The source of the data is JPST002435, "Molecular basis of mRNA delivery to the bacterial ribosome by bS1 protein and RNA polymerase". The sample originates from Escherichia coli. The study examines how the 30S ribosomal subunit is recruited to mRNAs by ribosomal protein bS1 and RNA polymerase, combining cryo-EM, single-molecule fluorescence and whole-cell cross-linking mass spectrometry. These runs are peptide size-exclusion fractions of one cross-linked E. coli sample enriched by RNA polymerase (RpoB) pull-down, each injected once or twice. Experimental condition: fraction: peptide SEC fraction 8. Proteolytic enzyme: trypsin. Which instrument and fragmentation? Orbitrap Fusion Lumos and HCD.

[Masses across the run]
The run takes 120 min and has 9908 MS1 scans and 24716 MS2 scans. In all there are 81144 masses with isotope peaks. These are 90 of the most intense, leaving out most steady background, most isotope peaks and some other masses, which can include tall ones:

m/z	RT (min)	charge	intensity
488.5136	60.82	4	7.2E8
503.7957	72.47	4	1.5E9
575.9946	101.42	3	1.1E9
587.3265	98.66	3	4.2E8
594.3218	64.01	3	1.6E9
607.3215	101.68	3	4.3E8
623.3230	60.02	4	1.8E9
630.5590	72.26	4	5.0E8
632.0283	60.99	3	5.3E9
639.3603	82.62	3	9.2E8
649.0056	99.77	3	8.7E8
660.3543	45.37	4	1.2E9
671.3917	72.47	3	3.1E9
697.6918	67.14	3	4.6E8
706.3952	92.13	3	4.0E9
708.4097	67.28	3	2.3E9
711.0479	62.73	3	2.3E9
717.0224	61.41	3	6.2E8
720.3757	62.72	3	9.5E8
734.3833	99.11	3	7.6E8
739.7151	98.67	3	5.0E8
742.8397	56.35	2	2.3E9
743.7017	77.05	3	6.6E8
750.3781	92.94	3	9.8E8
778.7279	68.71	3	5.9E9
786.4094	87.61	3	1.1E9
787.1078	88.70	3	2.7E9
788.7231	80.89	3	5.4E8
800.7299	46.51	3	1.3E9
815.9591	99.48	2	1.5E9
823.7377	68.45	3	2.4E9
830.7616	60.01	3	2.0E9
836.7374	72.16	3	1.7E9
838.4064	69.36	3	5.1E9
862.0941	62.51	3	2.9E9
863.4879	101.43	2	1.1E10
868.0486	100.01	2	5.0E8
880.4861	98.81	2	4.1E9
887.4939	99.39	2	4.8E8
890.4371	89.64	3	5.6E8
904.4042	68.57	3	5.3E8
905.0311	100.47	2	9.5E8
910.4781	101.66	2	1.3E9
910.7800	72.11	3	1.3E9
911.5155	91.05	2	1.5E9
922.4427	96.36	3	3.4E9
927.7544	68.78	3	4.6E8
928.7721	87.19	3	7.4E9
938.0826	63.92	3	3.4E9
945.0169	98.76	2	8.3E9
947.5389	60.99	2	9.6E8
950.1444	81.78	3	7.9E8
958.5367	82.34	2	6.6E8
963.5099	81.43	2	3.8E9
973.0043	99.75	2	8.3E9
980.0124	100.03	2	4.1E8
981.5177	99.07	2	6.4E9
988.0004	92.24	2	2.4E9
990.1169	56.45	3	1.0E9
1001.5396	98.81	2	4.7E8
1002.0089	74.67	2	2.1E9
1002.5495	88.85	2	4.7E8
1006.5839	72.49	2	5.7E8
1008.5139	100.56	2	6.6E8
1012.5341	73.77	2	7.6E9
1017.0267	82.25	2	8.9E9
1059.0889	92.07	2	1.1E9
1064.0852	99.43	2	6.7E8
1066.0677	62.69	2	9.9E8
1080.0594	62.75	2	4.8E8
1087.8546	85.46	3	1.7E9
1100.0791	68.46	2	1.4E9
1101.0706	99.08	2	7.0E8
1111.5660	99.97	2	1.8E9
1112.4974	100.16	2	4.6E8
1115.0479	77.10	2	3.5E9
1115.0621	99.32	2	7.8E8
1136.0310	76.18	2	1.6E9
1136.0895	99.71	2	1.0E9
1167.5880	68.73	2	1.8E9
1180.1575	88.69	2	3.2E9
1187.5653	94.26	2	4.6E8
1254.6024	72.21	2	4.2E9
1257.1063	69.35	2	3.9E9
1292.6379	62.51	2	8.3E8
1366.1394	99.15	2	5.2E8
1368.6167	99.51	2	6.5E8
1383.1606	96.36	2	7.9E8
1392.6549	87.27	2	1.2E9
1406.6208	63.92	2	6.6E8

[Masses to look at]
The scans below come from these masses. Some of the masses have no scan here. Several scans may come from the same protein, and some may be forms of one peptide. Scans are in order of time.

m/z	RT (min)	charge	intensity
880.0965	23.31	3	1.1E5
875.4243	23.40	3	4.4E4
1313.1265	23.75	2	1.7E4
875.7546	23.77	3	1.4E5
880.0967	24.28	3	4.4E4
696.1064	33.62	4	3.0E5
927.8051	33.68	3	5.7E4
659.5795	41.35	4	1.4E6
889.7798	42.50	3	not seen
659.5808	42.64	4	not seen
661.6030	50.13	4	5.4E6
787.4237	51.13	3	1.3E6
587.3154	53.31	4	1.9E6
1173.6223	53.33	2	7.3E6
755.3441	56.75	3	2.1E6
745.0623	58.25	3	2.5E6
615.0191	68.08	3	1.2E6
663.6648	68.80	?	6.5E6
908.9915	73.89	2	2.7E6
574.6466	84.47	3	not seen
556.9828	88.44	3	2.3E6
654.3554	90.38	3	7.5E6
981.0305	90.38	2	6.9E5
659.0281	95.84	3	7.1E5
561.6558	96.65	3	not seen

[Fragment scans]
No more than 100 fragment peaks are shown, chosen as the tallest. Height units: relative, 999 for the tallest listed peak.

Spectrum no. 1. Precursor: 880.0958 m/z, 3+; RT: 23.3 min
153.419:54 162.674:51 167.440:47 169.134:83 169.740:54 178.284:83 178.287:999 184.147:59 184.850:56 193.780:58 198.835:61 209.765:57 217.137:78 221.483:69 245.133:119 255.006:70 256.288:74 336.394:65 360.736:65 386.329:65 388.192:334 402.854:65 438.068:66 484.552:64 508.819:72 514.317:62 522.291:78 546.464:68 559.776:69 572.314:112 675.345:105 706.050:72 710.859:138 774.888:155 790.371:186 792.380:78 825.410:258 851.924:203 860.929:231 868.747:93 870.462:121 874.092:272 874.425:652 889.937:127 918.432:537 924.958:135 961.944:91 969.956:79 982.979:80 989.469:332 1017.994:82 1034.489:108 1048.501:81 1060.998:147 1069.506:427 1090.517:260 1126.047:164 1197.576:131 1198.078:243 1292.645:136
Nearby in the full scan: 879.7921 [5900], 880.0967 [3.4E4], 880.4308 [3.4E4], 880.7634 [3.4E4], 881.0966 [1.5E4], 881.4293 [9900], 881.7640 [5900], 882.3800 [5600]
Fragment ions: 675.345 y7, 790.371 y8 +D, 918.432 y10 +GA, 989.469 y11 +A, 1090.517 y12 +T, 969.956 y19^2, 1069.506 y21^2 +AQ, 1126.047 y22^2 +I, 1197.576 y23^2 +E[Methyl], 245.133 b2 +LM, 388.192 b3 +E[Methyl], 572.314 b5 +IA, 1292.645 b11, 710.859 b12^2 +Q, 774.888 b13^2 +Q, 825.410 b14^2 +T, 860.929 b15^2 +A, 924.958 b17^2 +GA, 1017.994 b19^2 +DA, 1060.998 y21-NH3^2, 851.924 b15-H2O^2, 217.137 a2, 874.092 p-H2O^3, 874.425 p-NH3^3, 1198.078 y23^2 13C
Top candidate: LME[Methyl]IAQQQHAQQQTAGADASANNAK
Conf.: probable, 90%
From: Chaperone protein DnaK (dnaK, P0A6Z0)

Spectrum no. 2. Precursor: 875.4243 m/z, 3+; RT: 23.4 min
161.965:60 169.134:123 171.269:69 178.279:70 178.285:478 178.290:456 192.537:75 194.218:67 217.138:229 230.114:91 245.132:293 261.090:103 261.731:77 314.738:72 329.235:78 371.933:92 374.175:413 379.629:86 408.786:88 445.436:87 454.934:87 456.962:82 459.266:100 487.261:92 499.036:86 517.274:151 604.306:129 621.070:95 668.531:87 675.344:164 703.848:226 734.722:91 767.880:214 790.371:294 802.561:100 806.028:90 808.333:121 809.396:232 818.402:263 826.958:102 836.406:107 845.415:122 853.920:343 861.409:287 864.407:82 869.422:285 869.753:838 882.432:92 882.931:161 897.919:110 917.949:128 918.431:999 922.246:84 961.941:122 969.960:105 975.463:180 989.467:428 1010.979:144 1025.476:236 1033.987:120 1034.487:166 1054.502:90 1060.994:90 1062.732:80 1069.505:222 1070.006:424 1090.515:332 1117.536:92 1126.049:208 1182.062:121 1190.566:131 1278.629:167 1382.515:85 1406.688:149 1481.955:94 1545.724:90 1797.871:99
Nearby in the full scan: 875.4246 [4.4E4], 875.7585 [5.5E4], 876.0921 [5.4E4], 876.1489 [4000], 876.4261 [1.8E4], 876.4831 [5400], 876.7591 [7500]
Compared with scan 1, the neutral mass is about 14.01 Da lighter. Shared peaks include that scan's y7, y8, y10, y11, y12, y19^2, y21^2 and y22^2. Shifted by that mass, divided by the ion's charge: scan 1's b3 to 374.175, b11 to 1278.629, b12^2 to 703.848, b13^2 to 767.880, b14^2 to 818.402.
Fragment ions: 517.274 y5, 604.306 y6 +S, 675.344 y7 +A, 790.371 y8 +D, 861.409 y9 +A, 918.431 y10 +G, 989.467 y11 +A, 1090.515 y12 +T, 1545.724 y16, 969.960 y19^2 +QQH, 1033.987 y20^2 +Q, 1069.505 y21^2 +A, 1126.049 y22^2 +I, 1190.566 y23^2 +E, 245.132 b2 +LM, 374.175 b3 +E, 487.261 b4 +I, 1278.629 b11, 1406.688 b12 +Q, 703.848 b12^2, 767.880 b13^2 +Q, 818.402 b14^2 +T, 853.920 b15^2 +A, 882.432 b16^2 +G, 917.949 b17^2 +A, 975.463 b18^2 +D, 1010.979 b19^2 +A, 1054.502 b20^2 +S, 1025.476 y20-NH3^2, 1060.994 y21-NH3^2, 1117.536 y22-NH3^2, 1182.062 y23-NH3^2, 809.396 b14-H2O^2, 217.138 a2, 459.266 a4, 869.422 p-H2O^3, 869.753 p-NH3^3, 230.114 int(QT), 261.090 int(ME), 882.931 b16^2 13C, 1034.487 y20^2 13C, 1070.006 y21^2 13C
Top candidate: LMEIAQQQHAQQQTAGADASANNAK
Conf.: confident, 99%
From: Chaperone protein DnaK (dnaK, P0A6Z0)

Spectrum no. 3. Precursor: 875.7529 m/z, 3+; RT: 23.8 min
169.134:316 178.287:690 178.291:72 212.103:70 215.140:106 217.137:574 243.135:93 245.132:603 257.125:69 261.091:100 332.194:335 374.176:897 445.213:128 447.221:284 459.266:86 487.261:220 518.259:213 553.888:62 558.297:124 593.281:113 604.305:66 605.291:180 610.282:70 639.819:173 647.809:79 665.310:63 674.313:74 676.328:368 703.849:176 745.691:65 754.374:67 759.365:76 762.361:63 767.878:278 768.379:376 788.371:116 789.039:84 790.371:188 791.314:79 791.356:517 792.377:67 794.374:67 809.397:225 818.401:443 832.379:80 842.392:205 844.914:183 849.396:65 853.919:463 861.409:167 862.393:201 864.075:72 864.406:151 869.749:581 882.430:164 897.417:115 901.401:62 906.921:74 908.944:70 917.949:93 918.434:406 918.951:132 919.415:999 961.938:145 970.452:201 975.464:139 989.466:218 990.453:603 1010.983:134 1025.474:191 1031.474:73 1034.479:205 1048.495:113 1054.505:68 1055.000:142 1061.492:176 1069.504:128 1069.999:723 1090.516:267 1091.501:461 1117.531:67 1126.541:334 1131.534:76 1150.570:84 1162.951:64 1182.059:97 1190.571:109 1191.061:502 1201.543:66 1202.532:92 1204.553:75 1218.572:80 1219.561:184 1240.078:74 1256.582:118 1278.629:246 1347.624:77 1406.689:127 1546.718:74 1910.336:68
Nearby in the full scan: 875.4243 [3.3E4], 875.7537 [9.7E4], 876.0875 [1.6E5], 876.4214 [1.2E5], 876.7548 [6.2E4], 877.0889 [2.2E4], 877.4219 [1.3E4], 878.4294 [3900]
Compared with scan 2, the neutral mass is about 0.99 Da heavier. Shared peaks include that scan's b13^2, b14^2, b15^2, b16^2, b17^2, b18^2, b19^2 and b20^2. Shifted by that mass: that scan's y5 to 518.259, y6 to 605.291, y7 to 676.328, y8 to 791.356, y9 to 862.393.
Fragment ions: 332.194 y3 +NAK, 447.221 y4 +N[Deamidated], 518.259 y5 +A, 605.291 y6 +S, 676.328 y7 +A, 791.356 y8 +D, 862.393 y9 +A, 919.415 y10 +G, 990.453 y11 +A, 1091.501 y12 +T, 1219.561 y13 +Q, 610.282 y13^2, 1347.624 y14 +Q, 674.313 y14^2, 1546.718 y16 +AQ, 842.392 y17^2 +H, 970.452 y19^2 +QQ, 1034.479 y20^2 +Q, 1069.999 y21^2 +A, 1126.541 y22^2 +I, 1191.061 y23^2 +E, 794.374 y23^3, 1256.582 y24^2 +M, 245.132 b2 +LM, 374.176 b3 +E, 487.261 b4 +I, 558.297 b5 +A, 1150.570 b10, 1278.629 b11 +Q, 639.819 b11^2, 1406.689 b12 +Q, 703.849 b12^2, 767.878 b13^2 +Q, 818.401 b14^2 +T, 853.919 b15^2 +A, 882.430 b16^2 +G, 917.949 b17^2 +A, 975.464 b18^2 +D, 1010.983 b19^2 +A, 1054.505 b20^2 +S, 1204.553 b23^2 +AN[Deamidated]N, 1240.078 b24^2 +A, 901.401 y10-H2O, 1201.543 y13-H2O, 1202.532 y13-NH3, 665.310 y14-H2O^2, 897.417 y18-H2O^2, 961.938 y19-NH3^2, 1025.474 y20-H2O^2, 1061.492 y21-NH3^2, 1117.531 y22-H2O^2, 1182.059 y23-H2O^2, 759.365 b13-NH3^2, 809.397 b14-H2O^2, 844.914 b15-H2O^2, 908.944 b17-H2O^2, 217.137 a2, 459.266 a4, 869.749 p-H2O^3, 215.140 int(EI-CO), 243.135 int(EI), 257.125 int(QQ), 261.091 int(ME), 445.213 int(MEIA), 768.379 b13^2 13C, 1055.000 b20^2 13C
Top candidate: LMEIAQQQHAQQQTAGADASAN[Deamidated]NAK
Conf.: probable, 95%
From: Chaperone protein DnaK (dnaK, P0A6Z0)

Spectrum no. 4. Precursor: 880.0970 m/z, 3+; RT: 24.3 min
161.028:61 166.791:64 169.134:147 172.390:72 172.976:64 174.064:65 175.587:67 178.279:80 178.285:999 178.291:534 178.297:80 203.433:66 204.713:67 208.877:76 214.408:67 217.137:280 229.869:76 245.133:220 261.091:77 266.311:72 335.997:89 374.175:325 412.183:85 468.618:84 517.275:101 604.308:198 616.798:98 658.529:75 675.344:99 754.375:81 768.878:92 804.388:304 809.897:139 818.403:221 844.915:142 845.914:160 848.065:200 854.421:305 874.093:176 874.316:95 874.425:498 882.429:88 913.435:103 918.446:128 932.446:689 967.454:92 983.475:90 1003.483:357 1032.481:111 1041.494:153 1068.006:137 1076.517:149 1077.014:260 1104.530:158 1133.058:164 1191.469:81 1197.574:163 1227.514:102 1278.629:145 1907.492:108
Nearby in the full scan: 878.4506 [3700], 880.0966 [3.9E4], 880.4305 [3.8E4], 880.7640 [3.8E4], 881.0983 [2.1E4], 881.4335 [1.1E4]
Fragment ions: no ion series assigned
Top candidate: none found

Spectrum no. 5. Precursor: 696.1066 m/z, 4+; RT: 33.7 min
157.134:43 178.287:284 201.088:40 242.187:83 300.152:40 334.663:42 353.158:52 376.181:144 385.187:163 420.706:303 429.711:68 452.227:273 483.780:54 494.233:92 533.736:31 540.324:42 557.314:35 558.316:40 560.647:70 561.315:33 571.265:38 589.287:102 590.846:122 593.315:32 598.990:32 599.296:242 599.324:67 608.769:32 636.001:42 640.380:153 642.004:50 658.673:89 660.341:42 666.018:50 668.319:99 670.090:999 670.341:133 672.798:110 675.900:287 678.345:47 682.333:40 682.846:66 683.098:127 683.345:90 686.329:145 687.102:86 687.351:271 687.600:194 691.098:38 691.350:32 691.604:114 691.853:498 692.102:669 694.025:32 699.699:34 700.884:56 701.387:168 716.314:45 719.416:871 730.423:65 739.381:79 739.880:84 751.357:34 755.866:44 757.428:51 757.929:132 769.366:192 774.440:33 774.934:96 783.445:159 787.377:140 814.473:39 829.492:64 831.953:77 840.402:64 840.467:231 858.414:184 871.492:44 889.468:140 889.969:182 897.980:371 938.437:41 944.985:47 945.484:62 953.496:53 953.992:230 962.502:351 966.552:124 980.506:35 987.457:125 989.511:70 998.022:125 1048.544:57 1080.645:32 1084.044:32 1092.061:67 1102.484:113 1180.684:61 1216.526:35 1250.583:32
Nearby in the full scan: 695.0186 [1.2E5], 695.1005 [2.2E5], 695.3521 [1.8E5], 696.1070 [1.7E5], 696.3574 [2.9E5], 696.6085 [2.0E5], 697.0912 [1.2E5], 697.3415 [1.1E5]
Fragment ions: 730.423 y6, 829.492 y7 +V, 966.552 y8 +H, 483.780 y8^2, 540.324 y9^2 +I, 1180.684 y10 +T, 590.846 y10^2, 640.380 y11^2 +V, 675.900 y12^2 +A, 719.416 y13^2 +S, 783.445 y14^2 +Q, 840.467 y15^2 +N, 560.647 y15^3, 897.980 y16^2 +D, 598.990 y16^3, 962.502 y17^2 +E, 642.004 y17^3, 998.022 y18^2 +A, 1048.544 y19^2 +T, 1092.061 y20^2 +S, 353.158 b3 +HSQ, 452.227 b4 +V, 599.296 b5 +F, 300.152 b5^2, 686.329 b6 +S, 787.377 b7 +T, 858.414 b8 +A, 429.711 b8^2, 987.457 b9 +E, 494.233 b9^2, 1102.484 b10 +D, 1216.526 b11 +N, 608.769 b11^2, 672.798 b12^2 +Q, 716.314 b13^2 +S, 599.324 y5-H2O, 774.440 y14-H2O^2, 774.934 y14-NH3^2, 831.953 y15-NH3^2, 889.468 y16-NH3^2, 953.496 y17-H2O^2, 953.992 y17-NH3^2, 989.511 y18-NH3^2, 668.319 b6-H2O, 334.663 b6-H2O^2, 769.366 b7-H2O, 385.187 b7-H2O^2, 840.402 b8-H2O, 420.706 b8-H2O^2, 691.604 p-H2O^4, 691.853 p-NH3^4, 201.088 int(AE), 692.102 p-NH3^4 13C, 889.969 y16-NH3^2 13C
Top candidate: HSQVFSTAEDNQSAVTIHVLQGERK
Conf.: confident, 99%
From: Chaperone protein DnaK (dnaK, P0A6Z0)

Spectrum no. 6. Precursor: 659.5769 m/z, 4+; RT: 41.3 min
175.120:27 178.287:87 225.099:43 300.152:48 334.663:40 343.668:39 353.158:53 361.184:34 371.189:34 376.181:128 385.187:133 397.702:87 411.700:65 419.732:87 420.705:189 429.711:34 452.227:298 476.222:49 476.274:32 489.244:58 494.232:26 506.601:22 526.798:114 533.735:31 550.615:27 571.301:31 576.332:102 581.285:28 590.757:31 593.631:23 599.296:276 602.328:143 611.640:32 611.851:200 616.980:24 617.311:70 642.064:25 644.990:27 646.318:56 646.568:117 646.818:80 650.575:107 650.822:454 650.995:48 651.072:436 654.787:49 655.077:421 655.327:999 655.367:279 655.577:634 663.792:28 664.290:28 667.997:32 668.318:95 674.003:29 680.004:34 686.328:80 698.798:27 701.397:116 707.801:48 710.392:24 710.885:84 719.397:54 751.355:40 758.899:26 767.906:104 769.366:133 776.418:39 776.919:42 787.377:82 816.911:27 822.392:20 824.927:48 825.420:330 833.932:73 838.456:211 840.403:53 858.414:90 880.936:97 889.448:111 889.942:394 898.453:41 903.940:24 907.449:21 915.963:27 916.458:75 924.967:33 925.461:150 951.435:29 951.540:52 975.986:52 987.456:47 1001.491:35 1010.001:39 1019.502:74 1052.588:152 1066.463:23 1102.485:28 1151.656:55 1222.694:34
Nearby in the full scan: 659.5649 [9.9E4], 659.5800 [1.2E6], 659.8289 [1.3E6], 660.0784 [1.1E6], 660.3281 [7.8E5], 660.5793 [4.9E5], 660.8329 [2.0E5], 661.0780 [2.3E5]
Compared with scan 5, this peptide measures about 146.12 Da lighter. The peaks in common include that scan's b5, b5^2, b6, b7, b8, b8^2, b9 and b9^2. Moved by the same mass, divided by the ion's charge: scan 5's y16^2 to 824.927 (y15^2 here), y17^2 to 889.448 (y16^2 here), y18^2 to 924.967 (y17^2 here).
Fragment ions: 175.120 y1 +R, 361.184 y3 +GE, 489.244 y4 +Q, 602.328 y5 +L, 701.397 y6 +V, 838.456 y7 +H, 419.732 y7^2, 951.540 y8 +I, 476.274 y8^2, 1052.588 y9 +T, 526.798 y9^2, 1151.656 y10 +V, 576.332 y10^2, 1222.694 y11 +A, 611.851 y11^2, 655.367 y12^2 +S, 719.397 y13^2 +Q, 776.418 y14^2 +N, 824.927 y15^2 +D[Dehydrated], 889.448 y16^2 +E, 924.967 y17^2 +A, 616.980 y17^3, 225.099 b2 +HS, 353.158 b3 +Q, 452.227 b4 +V, 599.296 b5 +F, 300.152 b5^2, 686.328 b6 +S, 343.668 b6^2, 787.377 b7 +T, 858.414 b8 +A, 429.711 b8^2, 987.456 b9 +E, 494.232 b9^2, 663.792 b12^2 +D[Dehydrated]NQ, 710.392 y13-H2O^2, 710.885 y13-NH3^2, 767.906 y14-NH3^2, 880.936 y16-NH3^2, 915.963 y17-H2O^2, 916.458 y17-NH3^2, 1010.001 y19-H2O^2, 581.285 b5-H2O, 668.318 b6-H2O, 334.663 b6-H2O^2, 769.366 b7-H2O, 385.187 b7-H2O^2, 840.403 b8-H2O, 420.705 b8-H2O^2, 1066.463 b10-H2O, 533.735 b10-H2O^2, 590.757 b11-H2O^2, 654.787 b12-H2O^2, 698.798 b13-NH3^2, 571.301 a5, 655.077 p-H2O^4, 655.327 p-NH3^4, 655.577 p-NH3^4 13C, 664.290 b12^2 13C, 776.919 y14^2 13C
Top candidate: HSQVFSTAED[Dehydrated]NQSAVTIHVLQGER
Conf.: likely, 80%
Also possible: HSQVFSTAE[Dehydrated]DNQSAVTIHVLQGER (unlikely, 5%); HSQVFST[Dehydrated]AEDNQSAVTIHVLQGER (unlikely, 5%)
The doubt is over which residue is modified.
From: Chaperone protein DnaK (dnaK, P0A6Z0)

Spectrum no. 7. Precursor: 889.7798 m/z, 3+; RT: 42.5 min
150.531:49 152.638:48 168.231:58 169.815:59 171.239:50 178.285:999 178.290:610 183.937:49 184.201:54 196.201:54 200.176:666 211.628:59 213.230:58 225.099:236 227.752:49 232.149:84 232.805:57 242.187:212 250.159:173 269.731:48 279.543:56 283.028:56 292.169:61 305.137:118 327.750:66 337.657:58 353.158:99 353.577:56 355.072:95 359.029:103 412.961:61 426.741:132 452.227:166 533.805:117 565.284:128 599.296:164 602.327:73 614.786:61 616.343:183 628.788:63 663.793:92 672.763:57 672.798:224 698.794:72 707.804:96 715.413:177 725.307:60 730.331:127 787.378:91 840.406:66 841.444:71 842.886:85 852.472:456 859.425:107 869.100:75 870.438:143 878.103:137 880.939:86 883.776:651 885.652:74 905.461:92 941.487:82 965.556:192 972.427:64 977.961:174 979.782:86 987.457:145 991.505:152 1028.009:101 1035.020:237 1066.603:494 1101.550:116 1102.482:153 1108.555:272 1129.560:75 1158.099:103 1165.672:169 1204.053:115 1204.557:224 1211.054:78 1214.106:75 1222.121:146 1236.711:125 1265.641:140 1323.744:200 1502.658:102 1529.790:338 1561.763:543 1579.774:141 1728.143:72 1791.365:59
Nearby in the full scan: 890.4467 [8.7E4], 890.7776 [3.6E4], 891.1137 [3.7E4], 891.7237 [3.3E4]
Relative to scan 5, this peptide measures about 114.08 Da lighter. The peaks in common include scan 5's b3, b4, b5, b7, b9, b10 and b12^2. Shifted by that mass, divided by the ion's charge: scan 5's y6 to 616.343 (y5 here), y7 to 715.413 (y6 here), y8 to 852.472 (y7 here), y8^2 to 426.741 (y7^2 here), y10 to 1066.603 (y9 here).
Fragment ions: 616.343 y5, 715.413 y6 +V, 852.472 y7 +H, 426.741 y7^2, 965.556 y8 +I, 1066.603 y9 +T, 533.805 y9^2, 1165.672 y10 +V, 1236.711 y11 +A, 1323.744 y12 +S, 905.461 y16^2, 991.505 y18^2 +TA, 1035.020 y19^2 +S, 1108.555 y20^2 +F, 1158.099 y21^2 +V, 1222.121 y22^2 +Q, 1265.641 y23^2 +S, 225.099 b2 +HS, 353.158 b3 +Q, 452.227 b4 +V, 599.296 b5 +F, 787.378 b7 +ST, 987.457 b9 +AE, 1102.482 b10 +D, 672.798 b12^2 +NQ, 1502.658 b14 +SA, 840.406 b8-H2O, 663.793 b12-H2O^2, 707.804 b13-NH3^2, 842.886 b16-H2O^2, 883.776 p-H2O^3
Top candidate: HSQVFSTAEDNQSAVTIHVLQGE[Methyl]R
Conf.: likely, 80%
Also possible: something else (unlikely, 20%)
From: Chaperone protein DnaK (dnaK, P0A6Z0), if the peptide is right

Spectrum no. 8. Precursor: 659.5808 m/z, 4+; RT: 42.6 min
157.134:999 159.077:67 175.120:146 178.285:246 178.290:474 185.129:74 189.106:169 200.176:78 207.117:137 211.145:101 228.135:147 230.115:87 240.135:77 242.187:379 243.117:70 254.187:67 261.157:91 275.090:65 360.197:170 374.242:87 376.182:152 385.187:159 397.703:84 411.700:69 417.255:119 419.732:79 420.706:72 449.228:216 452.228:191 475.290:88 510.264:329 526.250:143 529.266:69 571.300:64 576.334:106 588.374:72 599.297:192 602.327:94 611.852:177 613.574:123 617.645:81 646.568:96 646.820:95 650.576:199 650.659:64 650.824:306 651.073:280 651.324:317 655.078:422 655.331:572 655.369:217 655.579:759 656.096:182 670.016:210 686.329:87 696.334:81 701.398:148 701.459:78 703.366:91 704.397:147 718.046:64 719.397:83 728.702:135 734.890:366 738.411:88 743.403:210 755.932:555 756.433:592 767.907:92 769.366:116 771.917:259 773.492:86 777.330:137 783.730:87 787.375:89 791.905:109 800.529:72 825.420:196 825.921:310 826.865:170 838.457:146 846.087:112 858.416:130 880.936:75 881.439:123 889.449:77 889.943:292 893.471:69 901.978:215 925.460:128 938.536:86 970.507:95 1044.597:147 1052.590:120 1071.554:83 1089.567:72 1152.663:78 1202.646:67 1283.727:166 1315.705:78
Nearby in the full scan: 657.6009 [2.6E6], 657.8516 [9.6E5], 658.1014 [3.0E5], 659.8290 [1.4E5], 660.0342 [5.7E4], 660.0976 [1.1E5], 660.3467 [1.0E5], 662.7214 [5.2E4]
Against scan 5, this peptide measures about 146.10 Da lighter. Recurring here: that scan's b4, b5, b6, b7 and b8. Moved by the same mass, divided by the ion's charge: scan 5's y17^2 to 889.449 (y16^2 here).
Fragment ions: 175.120 y1 +R, 602.327 y5, 701.398 y6 +V, 838.457 y7 +H, 419.732 y7^2, 1052.590 y9 +TI, 576.334 y10^2 +V, 611.852 y11^2 +A, 655.369 y12^2 +S, 719.397 y13^2 +Q, 889.449 y16^2 +ED[Dehydrated]N, 650.659 y18^3 +TA, 728.702 y20^3 +FS, 452.228 b4, 599.297 b5 +F, 686.329 b6 +S, 787.375 b7 +T, 858.416 b8 +A, 767.907 y14-NH3^2, 880.936 y16-NH3^2, 769.366 b7-H2O, 385.187 b7-H2O^2, 420.706 b8-H2O^2, 571.300 a5, 655.078 p-H2O^4, 655.331 p-H2O^4 13C, 655.579 p-H2O^4 13C2, 881.439 y16-NH3^2 13C
Top candidate: HSQVFSTAED[Dehydrated]NQSAVTIHVLQGER
Conf.: possible, 50%
Also possible: HSQVFSTAE[Dehydrated]DNQSAVTIHVLQGER (unlikely, 35%); something else (unlikely, 15%)
The doubt is over which residue is modified.
From: Chaperone protein DnaK (dnaK, P0A6Z0)

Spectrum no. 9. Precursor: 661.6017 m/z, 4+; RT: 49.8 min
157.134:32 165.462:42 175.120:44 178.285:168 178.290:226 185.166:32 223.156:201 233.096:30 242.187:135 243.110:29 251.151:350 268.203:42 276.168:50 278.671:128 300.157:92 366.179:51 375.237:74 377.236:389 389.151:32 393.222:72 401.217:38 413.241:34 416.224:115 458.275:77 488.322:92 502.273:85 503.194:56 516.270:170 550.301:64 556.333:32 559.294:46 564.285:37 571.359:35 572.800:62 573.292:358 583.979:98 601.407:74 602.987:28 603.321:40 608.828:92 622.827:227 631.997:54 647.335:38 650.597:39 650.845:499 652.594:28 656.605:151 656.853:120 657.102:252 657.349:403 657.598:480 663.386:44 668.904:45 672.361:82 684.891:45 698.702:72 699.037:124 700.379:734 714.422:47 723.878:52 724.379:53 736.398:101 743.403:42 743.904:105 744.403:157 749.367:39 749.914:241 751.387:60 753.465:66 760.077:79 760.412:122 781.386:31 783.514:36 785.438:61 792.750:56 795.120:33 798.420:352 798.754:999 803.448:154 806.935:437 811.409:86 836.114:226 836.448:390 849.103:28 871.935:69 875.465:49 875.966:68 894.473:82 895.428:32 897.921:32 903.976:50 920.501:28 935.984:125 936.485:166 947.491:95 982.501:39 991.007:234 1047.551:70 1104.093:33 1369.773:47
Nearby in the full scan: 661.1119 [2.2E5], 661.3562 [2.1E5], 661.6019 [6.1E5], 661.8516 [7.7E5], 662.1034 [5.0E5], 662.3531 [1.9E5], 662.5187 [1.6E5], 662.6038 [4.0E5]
Fragment ions: 175.120 y1 +R, 556.333 y5, 278.671 y5^2, 572.800 y10^2, 650.845 y12^2 +GV, 700.379 y13^2 +V, 749.914 y14^2 +V, 806.935 y15^2 +N, 875.465 y16^2 +H, 583.979 y16^3, 903.976 y17^2 +G, 602.987 y17^3, 947.491 y18^2 +S, 631.997 y18^3, 991.007 y19^2 +S, 1047.551 y20^2 +L, 698.702 y20^3, 1104.093 y21^2 +L, 736.398 y21^3, 760.077 y22^3 +A, 798.420 y23^3 +D, 836.114 y24^3 +L, 251.151 b2 +HL, 366.179 b3 +D, 550.301 b5 +AL, 663.386 b6 +L, 894.473 b9 +SSG, 516.270 b10^2 +H, 573.292 b11^2 +N, 622.827 b12^2 +V, 672.361 b13^2 +V, 751.387 y7-NH3, 982.501 y19-NH3^2, 564.285 b11-H2O^2, 223.156 a2, 657.102 p-H2O^4, 657.349 p-NH3^4, 300.157 int(LDA), 413.241 int(LDAL), 603.321 y17^3 13C, 657.598 p-NH3^4 13C, 699.037 y20^3 13C, 760.412 y22^3 13C, 836.448 y24^3 13C, 875.966 y16^2 13C
Top candidate: HLDALLSSGHNVVGVFTQPDRPAGR
Conf.: confident, 99%
From: Methionyl-tRNA formyltransferase (fmt, Q8X8F1)

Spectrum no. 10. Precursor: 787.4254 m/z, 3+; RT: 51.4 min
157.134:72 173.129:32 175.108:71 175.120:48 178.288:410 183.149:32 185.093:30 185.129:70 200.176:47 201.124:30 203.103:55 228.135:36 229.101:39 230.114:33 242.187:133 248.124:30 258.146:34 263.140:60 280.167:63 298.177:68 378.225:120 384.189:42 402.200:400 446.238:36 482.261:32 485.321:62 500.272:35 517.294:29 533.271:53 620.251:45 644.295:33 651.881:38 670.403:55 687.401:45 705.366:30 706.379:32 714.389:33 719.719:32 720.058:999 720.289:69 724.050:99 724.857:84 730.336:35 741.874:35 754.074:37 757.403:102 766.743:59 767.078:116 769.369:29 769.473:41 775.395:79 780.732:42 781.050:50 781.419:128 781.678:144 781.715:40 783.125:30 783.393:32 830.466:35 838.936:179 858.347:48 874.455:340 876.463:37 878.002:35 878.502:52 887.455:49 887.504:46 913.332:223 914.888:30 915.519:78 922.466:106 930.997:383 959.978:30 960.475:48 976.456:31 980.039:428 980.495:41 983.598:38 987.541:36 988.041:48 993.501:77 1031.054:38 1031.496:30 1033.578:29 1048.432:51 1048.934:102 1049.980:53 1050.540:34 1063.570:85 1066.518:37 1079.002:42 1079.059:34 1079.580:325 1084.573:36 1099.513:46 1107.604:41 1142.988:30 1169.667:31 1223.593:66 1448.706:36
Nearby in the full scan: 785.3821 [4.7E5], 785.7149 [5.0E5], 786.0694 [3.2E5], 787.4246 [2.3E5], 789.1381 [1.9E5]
Fragment ions: 175.120 y1 +R, 485.321 y4 +PAK[Methyl], 670.403 y6 +GQ, 769.473 y7 +V, 983.598 y9 +TL, 1169.667 y11 +GE, 757.403 y14^2 +TQD, 838.936 y15^2 +Y, 874.455 y16^2 +A, 930.997 y17^2 +I, 987.541 y18^2 +I, 1031.054 y19^2 +S, 1079.580 y20^2 +P, 720.058 y20^3, 203.103 b2 +TT, 500.272 b5 +PSI, 185.093 b2-H2O, 482.261 b5-H2O, 1084.573 b21-H2O^2, 175.108 a2, 781.419 p-H2O^3, 280.167 int(PSI-H2O), 298.177 int(PSI), 988.041 y18^2 13C
Top candidate: TTPSIIAYTQDGETLVGQPAK[Methyl]R
Conf.: probable, 85%
Also possible: something else (unlikely, 15%)
From: Chaperone protein DnaK (dnaK, P0A6Z0)

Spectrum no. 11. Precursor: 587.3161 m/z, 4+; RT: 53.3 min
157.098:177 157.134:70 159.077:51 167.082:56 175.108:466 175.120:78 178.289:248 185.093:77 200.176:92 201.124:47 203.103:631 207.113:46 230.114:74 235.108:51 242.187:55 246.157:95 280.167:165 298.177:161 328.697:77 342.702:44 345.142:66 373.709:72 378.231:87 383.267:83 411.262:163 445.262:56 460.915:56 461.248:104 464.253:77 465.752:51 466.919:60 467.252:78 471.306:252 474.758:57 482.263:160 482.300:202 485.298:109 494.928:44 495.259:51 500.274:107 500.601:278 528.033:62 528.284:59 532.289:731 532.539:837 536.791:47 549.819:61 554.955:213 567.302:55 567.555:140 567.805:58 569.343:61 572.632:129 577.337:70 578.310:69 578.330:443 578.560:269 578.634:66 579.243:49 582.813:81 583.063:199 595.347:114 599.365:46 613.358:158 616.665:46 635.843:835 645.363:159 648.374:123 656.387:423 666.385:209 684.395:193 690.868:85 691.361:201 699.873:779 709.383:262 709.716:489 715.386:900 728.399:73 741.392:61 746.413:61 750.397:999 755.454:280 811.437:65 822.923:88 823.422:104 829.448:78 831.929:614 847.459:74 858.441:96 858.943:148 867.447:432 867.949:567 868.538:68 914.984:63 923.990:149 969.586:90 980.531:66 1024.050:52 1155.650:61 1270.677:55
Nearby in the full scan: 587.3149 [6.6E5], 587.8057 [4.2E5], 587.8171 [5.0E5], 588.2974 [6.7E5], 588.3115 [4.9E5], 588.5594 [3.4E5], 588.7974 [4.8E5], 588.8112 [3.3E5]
Compared with scan 10, the neutral mass is about 14.02 Da lighter. Recurring here: that scan's b2, b5 and y1. Shifted by that mass: that scan's y4 to 471.306, y6 to 656.387, y7 to 755.454, y9 to 969.586, y11 to 1155.650.
Fragment ions: 175.120 y1 +R, 471.306 y4 +PAK, 599.365 y5 +Q, 656.387 y6 +G, 328.697 y6^2, 755.454 y7 +V, 378.231 y7^2, 868.538 y8 +L, 969.586 y9 +T, 485.298 y9^2, 549.819 y10^2 +E, 1155.650 y11 +G, 578.330 y11^2, 1270.677 y12 +D, 635.843 y12^2, 699.873 y13^2 +Q, 466.919 y13^3, 750.397 y14^2 +T, 500.601 y14^3, 831.929 y15^2 +Y, 554.955 y15^3, 867.447 y16^2 +A, 578.634 y16^3, 923.990 y17^2 +I, 980.531 y18^2 +I, 1024.050 y19^2 +S, 715.386 y20^3 +P, 536.791 y20^4, 203.103 b2 +TT, 500.274 b5 +PSI, 613.358 b6 +I, 684.395 b7 +A, 847.459 b8 +Y, 690.868 y13-H2O^2, 691.361 y13-NH3^2, 741.392 y14-H2O^2, 822.923 y15-H2O^2, 823.422 y15-NH3^2, 858.441 y16-H2O^2, 858.943 y16-NH3^2, 914.984 y17-H2O^2, 185.093 b2-H2O, 482.263 b5-H2O, 595.347 b6-H2O, 666.385 b7-H2O, 829.448 b8-H2O, 175.108 a2, 582.813 p-H2O^4, 583.063 p-NH3^4, 157.098 int(VG), 201.124 int(SI), 207.113 int(AY-CO), 230.114 int(TQ), 235.108 int(AY), 280.167 int(PSI-H2O), 298.177 int(PSI), 345.142 int(TQD), 411.262 int(PSII), 482.300 int(PSIIA), 645.363 int(PSIIAY), 467.252 y13^3 13C, 867.949 y16^2 13C
Top candidate: TTPSIIAYTQDGETLVGQPAKR
Conf.: confident, 99%
From: Chaperone protein DnaK (dnaK, P0A6Z0)

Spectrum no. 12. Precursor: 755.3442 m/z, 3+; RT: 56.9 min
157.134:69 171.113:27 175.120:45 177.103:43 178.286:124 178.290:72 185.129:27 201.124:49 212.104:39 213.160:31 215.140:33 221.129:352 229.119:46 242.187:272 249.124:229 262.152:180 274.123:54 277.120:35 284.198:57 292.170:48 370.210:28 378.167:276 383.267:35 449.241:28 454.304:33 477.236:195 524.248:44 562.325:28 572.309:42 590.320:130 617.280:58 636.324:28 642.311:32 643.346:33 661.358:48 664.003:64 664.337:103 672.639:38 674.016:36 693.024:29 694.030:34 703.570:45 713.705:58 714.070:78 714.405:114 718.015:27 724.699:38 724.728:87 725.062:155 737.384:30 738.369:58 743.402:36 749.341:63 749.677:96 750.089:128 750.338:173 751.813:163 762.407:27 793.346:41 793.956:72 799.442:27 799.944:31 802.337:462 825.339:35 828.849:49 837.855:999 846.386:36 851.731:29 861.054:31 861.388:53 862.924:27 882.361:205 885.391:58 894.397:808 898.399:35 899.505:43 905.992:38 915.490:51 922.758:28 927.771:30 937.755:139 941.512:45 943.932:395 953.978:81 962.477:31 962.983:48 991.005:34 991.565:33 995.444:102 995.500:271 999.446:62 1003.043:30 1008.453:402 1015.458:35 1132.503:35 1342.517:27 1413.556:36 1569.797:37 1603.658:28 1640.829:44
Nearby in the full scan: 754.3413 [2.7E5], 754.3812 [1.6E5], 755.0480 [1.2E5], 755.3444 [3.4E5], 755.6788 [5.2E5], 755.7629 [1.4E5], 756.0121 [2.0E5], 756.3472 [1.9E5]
Fragment ions: 175.120 y1 +R, 262.152 y2 +S, 524.248 y4 +FD, 825.339 y7 +GED, 882.361 y8 +G, 995.444 y9 +L, 617.280 y11^2 +TH, 751.813 y14^2 +N[Ammonia-loss]GD, 1603.658 y15 +T, 802.337 y15^2, 837.855 y16^2 +A, 894.397 y17^2 +L, 943.932 y18^2 +V, 1008.453 y19^2 +E, 672.639 y19^3, 249.124 b2 +TF, 378.167 b3 +E, 477.236 b4 +V, 590.320 b5 +L, 661.358 b6 +A, 762.407 b7 +T, 828.849 y16-H2O^2, 885.391 y17-H2O^2, 999.446 y19-H2O^2, 572.309 b5-H2O, 643.346 b6-H2O, 221.129 a2, 449.241 a4, 562.325 a5, 749.341 p-H2O^3, 157.134 int(LA-CO), 171.113 int(LG), 185.129 int(LA), 201.124 int(EV-CO), 213.160 int(VL), 229.119 int(EV), 277.120 int(FE), 284.198 int(VLA), 749.677 p-H2O^3 13C
Top candidate: TFEVLATN[Ammonia-loss]GDTHLGGEDFDSR
Conf.: likely, 70%
Also possible: something else (unlikely, 30%)
From: Chaperone protein DnaK (dnaK, P0A6Z0), if the peptide is right

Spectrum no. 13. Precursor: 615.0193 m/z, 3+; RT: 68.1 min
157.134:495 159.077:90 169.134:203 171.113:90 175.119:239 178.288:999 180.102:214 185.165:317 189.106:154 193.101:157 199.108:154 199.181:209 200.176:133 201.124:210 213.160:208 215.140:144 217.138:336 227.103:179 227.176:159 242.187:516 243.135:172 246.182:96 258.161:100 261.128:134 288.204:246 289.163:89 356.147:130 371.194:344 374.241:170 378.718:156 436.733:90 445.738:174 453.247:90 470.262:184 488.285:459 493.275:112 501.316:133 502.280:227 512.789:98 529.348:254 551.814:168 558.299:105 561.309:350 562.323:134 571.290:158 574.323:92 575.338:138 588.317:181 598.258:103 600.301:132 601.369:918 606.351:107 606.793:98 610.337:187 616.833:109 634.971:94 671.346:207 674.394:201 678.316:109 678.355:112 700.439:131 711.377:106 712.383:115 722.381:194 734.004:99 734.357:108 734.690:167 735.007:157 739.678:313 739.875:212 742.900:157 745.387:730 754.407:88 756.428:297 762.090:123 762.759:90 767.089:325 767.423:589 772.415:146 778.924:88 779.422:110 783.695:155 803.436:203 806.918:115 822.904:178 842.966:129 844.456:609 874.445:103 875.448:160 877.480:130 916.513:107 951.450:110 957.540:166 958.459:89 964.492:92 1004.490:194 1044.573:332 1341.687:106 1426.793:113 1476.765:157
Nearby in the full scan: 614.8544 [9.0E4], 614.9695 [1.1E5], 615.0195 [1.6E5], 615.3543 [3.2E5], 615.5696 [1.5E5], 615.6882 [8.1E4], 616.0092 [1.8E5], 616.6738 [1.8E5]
Fragment ions: 175.119 y1 +R, 289.163 y2 +N, 501.316 y4 +LV, 745.387 y6 +ED, 844.456 y7 +V, 957.540 y8 +L, 1044.573 y9 +S, 201.124 b2 +VT
Top candidate: VTRAKLESLVEDLVNR with an M+1 precursor
Conf.: probable, 85%
Also possible: something else (unlikely, 15%)
From: Chaperone protein DnaK (dnaK, P0A6Z0)

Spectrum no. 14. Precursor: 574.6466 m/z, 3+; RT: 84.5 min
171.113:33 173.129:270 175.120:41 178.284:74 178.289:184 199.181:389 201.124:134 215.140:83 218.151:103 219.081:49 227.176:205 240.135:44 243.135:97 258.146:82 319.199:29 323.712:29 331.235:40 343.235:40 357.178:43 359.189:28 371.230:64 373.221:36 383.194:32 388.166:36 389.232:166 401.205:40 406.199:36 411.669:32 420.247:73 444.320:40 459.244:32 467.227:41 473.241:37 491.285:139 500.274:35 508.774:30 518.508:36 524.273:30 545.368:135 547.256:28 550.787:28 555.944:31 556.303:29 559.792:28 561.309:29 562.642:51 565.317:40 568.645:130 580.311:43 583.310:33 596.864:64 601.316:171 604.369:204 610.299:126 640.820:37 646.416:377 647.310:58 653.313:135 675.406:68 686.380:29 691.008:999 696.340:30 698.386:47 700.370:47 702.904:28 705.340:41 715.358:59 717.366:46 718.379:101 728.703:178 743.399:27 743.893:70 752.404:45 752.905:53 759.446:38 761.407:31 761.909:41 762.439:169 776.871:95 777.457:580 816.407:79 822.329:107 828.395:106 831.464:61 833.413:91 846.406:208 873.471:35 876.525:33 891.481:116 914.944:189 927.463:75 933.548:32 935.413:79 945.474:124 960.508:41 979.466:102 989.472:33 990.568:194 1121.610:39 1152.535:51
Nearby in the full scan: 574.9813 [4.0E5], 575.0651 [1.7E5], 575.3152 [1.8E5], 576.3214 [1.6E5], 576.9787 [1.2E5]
Fragment ions: 218.151 y2 +AK, 331.235 y3 +I, 444.320 y4 +L, 545.368 y5 +T, 646.416 y6 +T, 323.712 y6^2, 777.457 y7 +M, 389.232 y7^2, 876.525 y8 +V, 933.548 y9 +G, 990.568 y10 +G, 1121.610 y11 +M, 561.309 y11^2, 761.407 y15^2, 201.124 b2 +SL, 258.146 b3 +G, 371.230 b4 +I, 500.274 b5 +E, 601.316 b6 +T, 846.406 b9 +MGG, 945.474 b10 +V, 759.446 y7-H2O, 752.404 y15-H2O^2, 240.135 b3-H2O, 583.310 b6-H2O, 828.395 b9-H2O, 927.463 b10-H2O, 173.129 a2, 343.235 a4, 568.645 p-H2O^3, 401.205 int(GIET), 752.905 y15-H2O^2 13C, 761.909 y15^2 13C
Top candidate: SLGIETMGGVMTTLIAK
Conf.: confident, 99%
From: Chaperone protein DnaK (dnaK, P0A6Z0)

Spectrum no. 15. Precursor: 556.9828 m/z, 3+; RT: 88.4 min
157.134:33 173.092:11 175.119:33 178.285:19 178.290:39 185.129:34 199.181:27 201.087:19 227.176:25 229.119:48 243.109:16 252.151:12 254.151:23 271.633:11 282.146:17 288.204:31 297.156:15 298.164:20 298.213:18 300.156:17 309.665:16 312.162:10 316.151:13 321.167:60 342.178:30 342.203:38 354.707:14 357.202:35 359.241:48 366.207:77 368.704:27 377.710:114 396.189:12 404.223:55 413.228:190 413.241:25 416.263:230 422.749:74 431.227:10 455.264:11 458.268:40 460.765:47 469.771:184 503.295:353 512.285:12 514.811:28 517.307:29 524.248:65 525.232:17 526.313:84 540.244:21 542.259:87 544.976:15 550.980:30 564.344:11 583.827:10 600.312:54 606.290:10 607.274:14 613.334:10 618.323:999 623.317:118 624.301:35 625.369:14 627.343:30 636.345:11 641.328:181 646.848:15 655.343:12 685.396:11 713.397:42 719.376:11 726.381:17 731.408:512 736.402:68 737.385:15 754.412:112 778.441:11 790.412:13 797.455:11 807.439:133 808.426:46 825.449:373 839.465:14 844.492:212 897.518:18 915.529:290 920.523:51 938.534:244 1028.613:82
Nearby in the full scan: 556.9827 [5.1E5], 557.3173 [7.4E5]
Fragment ions: 175.119 y1 +R, 288.204 y2 +L, 359.241 y3 +A, 416.263 y4 +G, 503.295 y5 +S, 252.151 y5^2, 618.323 y6 +D, 309.665 y6^2, 731.408 y7 +L, 366.207 y7^2, 844.492 y8 +L, 422.749 y8^2, 915.529 y9 +A, 458.268 y9^2, 1028.613 y10 +I, 514.811 y10^2, 564.344 y11^2 +V, 685.396 y13^2 +NQ, 201.087 b2 +EA, 300.156 b3 +V, 542.259 b5 +NQ, 641.328 b6 +V, 754.412 b7 +I, 825.449 b8 +A, 938.534 b9 +L, 600.312 y6-H2O, 713.397 y7-H2O, 357.202 y7-H2O^2, 897.518 y9-H2O, 282.146 b3-H2O, 396.189 b4-H2O, 524.248 b5-H2O, 525.232 b5-NH3, 623.317 b6-H2O, 624.301 b6-NH3, 736.402 b7-H2O, 737.385 b7-NH3, 807.439 b8-H2O, 808.426 b8-NH3, 920.523 b9-H2O, 173.092 a2, 613.334 a6, 797.455 a8, 550.980 p-H2O^3, 157.134 int(IA-CO), 185.129 int(IA), 199.181 int(LL-CO), 227.176 int(LL), 229.119 int(LD), 243.109 int(NQ), 298.213 int(IAL), 316.151 int(LDS), 342.178 int(VNQ), 342.203 int(LLD), 413.241 int(ALLD), 455.264 int(NQVI)
Top candidate: EAVNQVIALLDSGALR
Conf.: confident, 99%
From: 2,3,4,5-tetrahydropyridine-2,6-dicarboxylate N-succinyltransferase (dapD, Q8X8Y7)

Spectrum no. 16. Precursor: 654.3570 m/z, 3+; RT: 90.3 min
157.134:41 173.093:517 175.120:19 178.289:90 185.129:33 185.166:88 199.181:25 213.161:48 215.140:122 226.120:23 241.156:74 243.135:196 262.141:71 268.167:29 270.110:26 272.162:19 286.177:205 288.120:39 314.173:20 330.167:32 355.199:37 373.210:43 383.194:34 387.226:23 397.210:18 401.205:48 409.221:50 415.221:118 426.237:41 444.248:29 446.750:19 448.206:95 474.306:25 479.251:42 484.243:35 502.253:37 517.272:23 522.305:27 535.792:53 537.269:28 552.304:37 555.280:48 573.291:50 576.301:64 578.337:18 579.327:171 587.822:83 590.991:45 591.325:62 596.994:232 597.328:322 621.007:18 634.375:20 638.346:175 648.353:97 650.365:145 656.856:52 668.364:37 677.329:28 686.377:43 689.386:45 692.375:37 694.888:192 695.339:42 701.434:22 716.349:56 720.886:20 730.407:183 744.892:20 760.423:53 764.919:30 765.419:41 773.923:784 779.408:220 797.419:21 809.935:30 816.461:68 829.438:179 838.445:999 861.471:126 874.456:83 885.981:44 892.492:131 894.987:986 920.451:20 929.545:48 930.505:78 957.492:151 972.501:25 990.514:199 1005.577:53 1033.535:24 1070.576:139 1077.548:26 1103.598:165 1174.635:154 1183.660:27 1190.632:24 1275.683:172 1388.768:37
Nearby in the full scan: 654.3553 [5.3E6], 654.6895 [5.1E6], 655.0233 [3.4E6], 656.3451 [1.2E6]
Fragment ions: 262.141 y2 +DK, 448.206 y4 +GE, 576.301 y5 +K, 689.386 y6 +L, 760.423 y7 +A, 861.471 y8 +T, 990.514 y9 +E, 1103.598 y10 +L, 552.304 y10^2, 1174.635 y11 +A, 587.822 y11^2, 1275.683 y12 +T, 638.346 y12^2, 1388.768 y13 +L, 694.888 y13^2, 730.407 y14^2 +A, 773.923 y15^2 +S, 838.445 y16^2 +E, 894.987 y17^2 +I, 596.994 y17^3, 930.505 y18^2 +A, 173.093 b2 +TA, 286.177 b3 +I, 415.221 b4 +E, 502.253 b5 +S, 573.291 b6 +A, 686.377 b7 +L, 972.501 y9-H2O, 764.919 y15-H2O^2, 829.438 y16-H2O^2, 885.981 y17-H2O^2, 268.167 b3-H2O, 397.210 b4-H2O, 484.243 b5-H2O, 555.280 b6-H2O, 668.364 b7-H2O, 387.226 a4, 648.353 p-H2O^3, 157.134 int(AI-CO), 185.129 int(AI), 215.140 int(LT), 243.135 int(IE), 270.110 int(ESA-H2O), 272.162 int(SAL), 288.120 int(ESA), 314.173 int(AIE), 330.167 int(IES), 373.210 int(SALT), 401.205 int(AIES), 597.328 y17^3 13C, 765.419 y15-H2O^2 13C
Top candidate: TAIESALTALETALKGEDK
Conf.: confident, 99%
From: Chaperone protein DnaK (dnaK, P0A6Z0)

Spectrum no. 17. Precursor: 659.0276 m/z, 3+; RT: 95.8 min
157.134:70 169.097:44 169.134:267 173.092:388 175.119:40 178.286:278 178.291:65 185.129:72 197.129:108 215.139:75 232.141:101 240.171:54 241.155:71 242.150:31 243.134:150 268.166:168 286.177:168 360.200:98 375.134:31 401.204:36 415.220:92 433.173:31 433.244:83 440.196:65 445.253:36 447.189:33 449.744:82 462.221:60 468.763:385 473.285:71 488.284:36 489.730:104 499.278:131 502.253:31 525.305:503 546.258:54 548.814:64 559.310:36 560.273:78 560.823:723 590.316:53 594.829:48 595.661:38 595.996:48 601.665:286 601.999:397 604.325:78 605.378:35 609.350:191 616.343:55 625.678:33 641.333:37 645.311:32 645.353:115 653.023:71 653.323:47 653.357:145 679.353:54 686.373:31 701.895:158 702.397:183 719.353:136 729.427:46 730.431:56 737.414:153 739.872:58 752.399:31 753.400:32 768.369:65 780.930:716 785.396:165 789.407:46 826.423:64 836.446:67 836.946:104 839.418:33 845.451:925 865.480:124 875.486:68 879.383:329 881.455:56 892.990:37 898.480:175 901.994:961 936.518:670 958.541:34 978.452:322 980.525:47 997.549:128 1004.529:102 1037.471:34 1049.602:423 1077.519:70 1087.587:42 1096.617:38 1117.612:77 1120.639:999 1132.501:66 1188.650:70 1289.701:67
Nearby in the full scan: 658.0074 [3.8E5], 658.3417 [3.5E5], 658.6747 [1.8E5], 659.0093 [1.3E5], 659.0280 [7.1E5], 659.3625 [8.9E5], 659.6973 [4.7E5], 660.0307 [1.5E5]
Compared with scan 16, this peptide measures about 14.01 Da heavier. Shared peaks include scan 16's b2, b3, b4, b5 and b7. Shifted by that mass: scan 16's y4 to 462.221, y5 to 590.316, y8 to 875.486, y9 to 1004.529, y10 to 1117.612.
Fragment ions: 462.221 y4, 590.316 y5 +K, 875.486 y8 +TAL, 1004.529 y9 +E, 1117.612 y10 +L, 559.310 y10^2, 1188.650 y11 +A, 594.829 y11^2, 1289.701 y12 +T, 645.353 y12^2, 701.895 y13^2 +L, 737.414 y14^2 +A, 780.930 y15^2 +S, 845.451 y16^2 +E, 901.994 y17^2 +I, 601.665 y17^3, 173.092 b2 +TA, 286.177 b3 +I, 415.220 b4 +E, 502.253 b5 +S, 686.373 b7 +AL, 836.446 y16-H2O^2, 836.946 y16-NH3^2, 892.990 y17-H2O^2, 268.166 b3-H2O, 653.023 p-H2O^3, 653.357 p-NH3^3, 401.204 int(AIES), 601.999 y17^3 13C, 702.397 y13^2 13C
Top candidate: TAIESALTALETALKGE[Methyl]DK
Conf.: possible, 60%
Also possible: TAIESALTALETALKGED[Methyl]K (unlikely, 25%); something else (unlikely, 15%)
The doubt is over which residue is modified.
From: Chaperone protein DnaK (dnaK, P0A6Z0)

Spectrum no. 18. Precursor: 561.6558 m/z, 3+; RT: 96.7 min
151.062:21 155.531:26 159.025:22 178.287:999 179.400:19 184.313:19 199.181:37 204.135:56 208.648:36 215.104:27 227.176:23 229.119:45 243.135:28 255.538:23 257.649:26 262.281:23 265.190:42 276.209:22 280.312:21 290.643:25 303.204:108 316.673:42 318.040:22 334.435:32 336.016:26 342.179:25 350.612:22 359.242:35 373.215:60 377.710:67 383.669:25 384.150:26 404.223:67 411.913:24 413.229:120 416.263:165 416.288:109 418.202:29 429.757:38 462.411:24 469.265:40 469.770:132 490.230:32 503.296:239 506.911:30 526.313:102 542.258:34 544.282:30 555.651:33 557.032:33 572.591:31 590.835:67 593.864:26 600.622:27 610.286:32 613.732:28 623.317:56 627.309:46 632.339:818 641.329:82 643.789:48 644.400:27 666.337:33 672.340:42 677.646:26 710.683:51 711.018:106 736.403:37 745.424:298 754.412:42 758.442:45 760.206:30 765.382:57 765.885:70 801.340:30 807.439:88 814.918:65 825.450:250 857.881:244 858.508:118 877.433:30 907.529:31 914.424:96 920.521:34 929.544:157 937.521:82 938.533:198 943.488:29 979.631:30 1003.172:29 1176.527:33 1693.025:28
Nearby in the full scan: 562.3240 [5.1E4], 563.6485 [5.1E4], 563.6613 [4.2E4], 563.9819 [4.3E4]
Fragment ions: no ion series assigned
Top candidate: not identified

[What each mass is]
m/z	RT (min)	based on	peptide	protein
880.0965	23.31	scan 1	LME[Methyl]IAQQQHAQQQTAGADASANNAK	dnaK
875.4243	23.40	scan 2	LMEIAQQQHAQQQTAGADASANNAK	dnaK
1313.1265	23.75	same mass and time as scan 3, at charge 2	LMEIAQQQHAQQQTAGADASAN[Deamidated]NAK	dnaK
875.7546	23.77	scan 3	LMEIAQQQHAQQQTAGADASAN[Deamidated]NAK	dnaK
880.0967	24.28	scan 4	unassigned	-
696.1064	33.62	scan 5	HSQVFSTAEDNQSAVTIHVLQGERK	dnaK
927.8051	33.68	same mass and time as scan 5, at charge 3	HSQVFSTAEDNQSAVTIHVLQGERK	dnaK
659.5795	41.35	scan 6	HSQVFSTAED[Dehydrated]NQSAVTIHVLQGER (site uncertain)	dnaK
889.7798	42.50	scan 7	HSQVFSTAEDNQSAVTIHVLQGE[Methyl]R (uncertain)	dnaK, if the peptide is right
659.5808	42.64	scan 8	HSQVFSTAED[Dehydrated]NQSAVTIHVLQGER (site uncertain)	dnaK
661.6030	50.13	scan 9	HLDALLSSGHNVVGVFTQPDRPAGR	fmt
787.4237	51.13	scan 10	TTPSIIAYTQDGETLVGQPAK[Methyl]R	dnaK
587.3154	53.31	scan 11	TTPSIIAYTQDGETLVGQPAKR	dnaK
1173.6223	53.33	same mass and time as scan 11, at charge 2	TTPSIIAYTQDGETLVGQPAKR	dnaK
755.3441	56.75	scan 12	TFEVLATN[Ammonia-loss]GDTHLGGEDFDSR (uncertain)	dnaK, if the peptide is right
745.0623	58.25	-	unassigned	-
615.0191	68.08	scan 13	VTRAKLESLVEDLVNR with an M+1 precursor	dnaK
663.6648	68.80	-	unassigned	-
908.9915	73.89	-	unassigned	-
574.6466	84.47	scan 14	SLGIETMGGVMTTLIAK	dnaK
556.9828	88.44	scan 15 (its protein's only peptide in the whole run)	EAVNQVIALLDSGALR	dapD (rests on one peptide)
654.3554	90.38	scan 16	TAIESALTALETALKGEDK	dnaK
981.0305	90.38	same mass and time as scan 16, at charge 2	TAIESALTALETALKGEDK	dnaK
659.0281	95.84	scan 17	TAIESALTALETALKGE[Methyl]DK (site uncertain)	dnaK
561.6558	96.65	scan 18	unassigned	-

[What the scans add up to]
- Scans 1, 2, 3, 5, 6, 8, 10, 11, 13, 14, 16 and 17: 7 peptides of Chaperone protein DnaK (dnaK, P0A6Z0). These scans cover residues 35-56, 300-315, 398-414, 422-446, 563-581 and 598-622 of its 638 residues. Scans 7 and 12 may belong here too.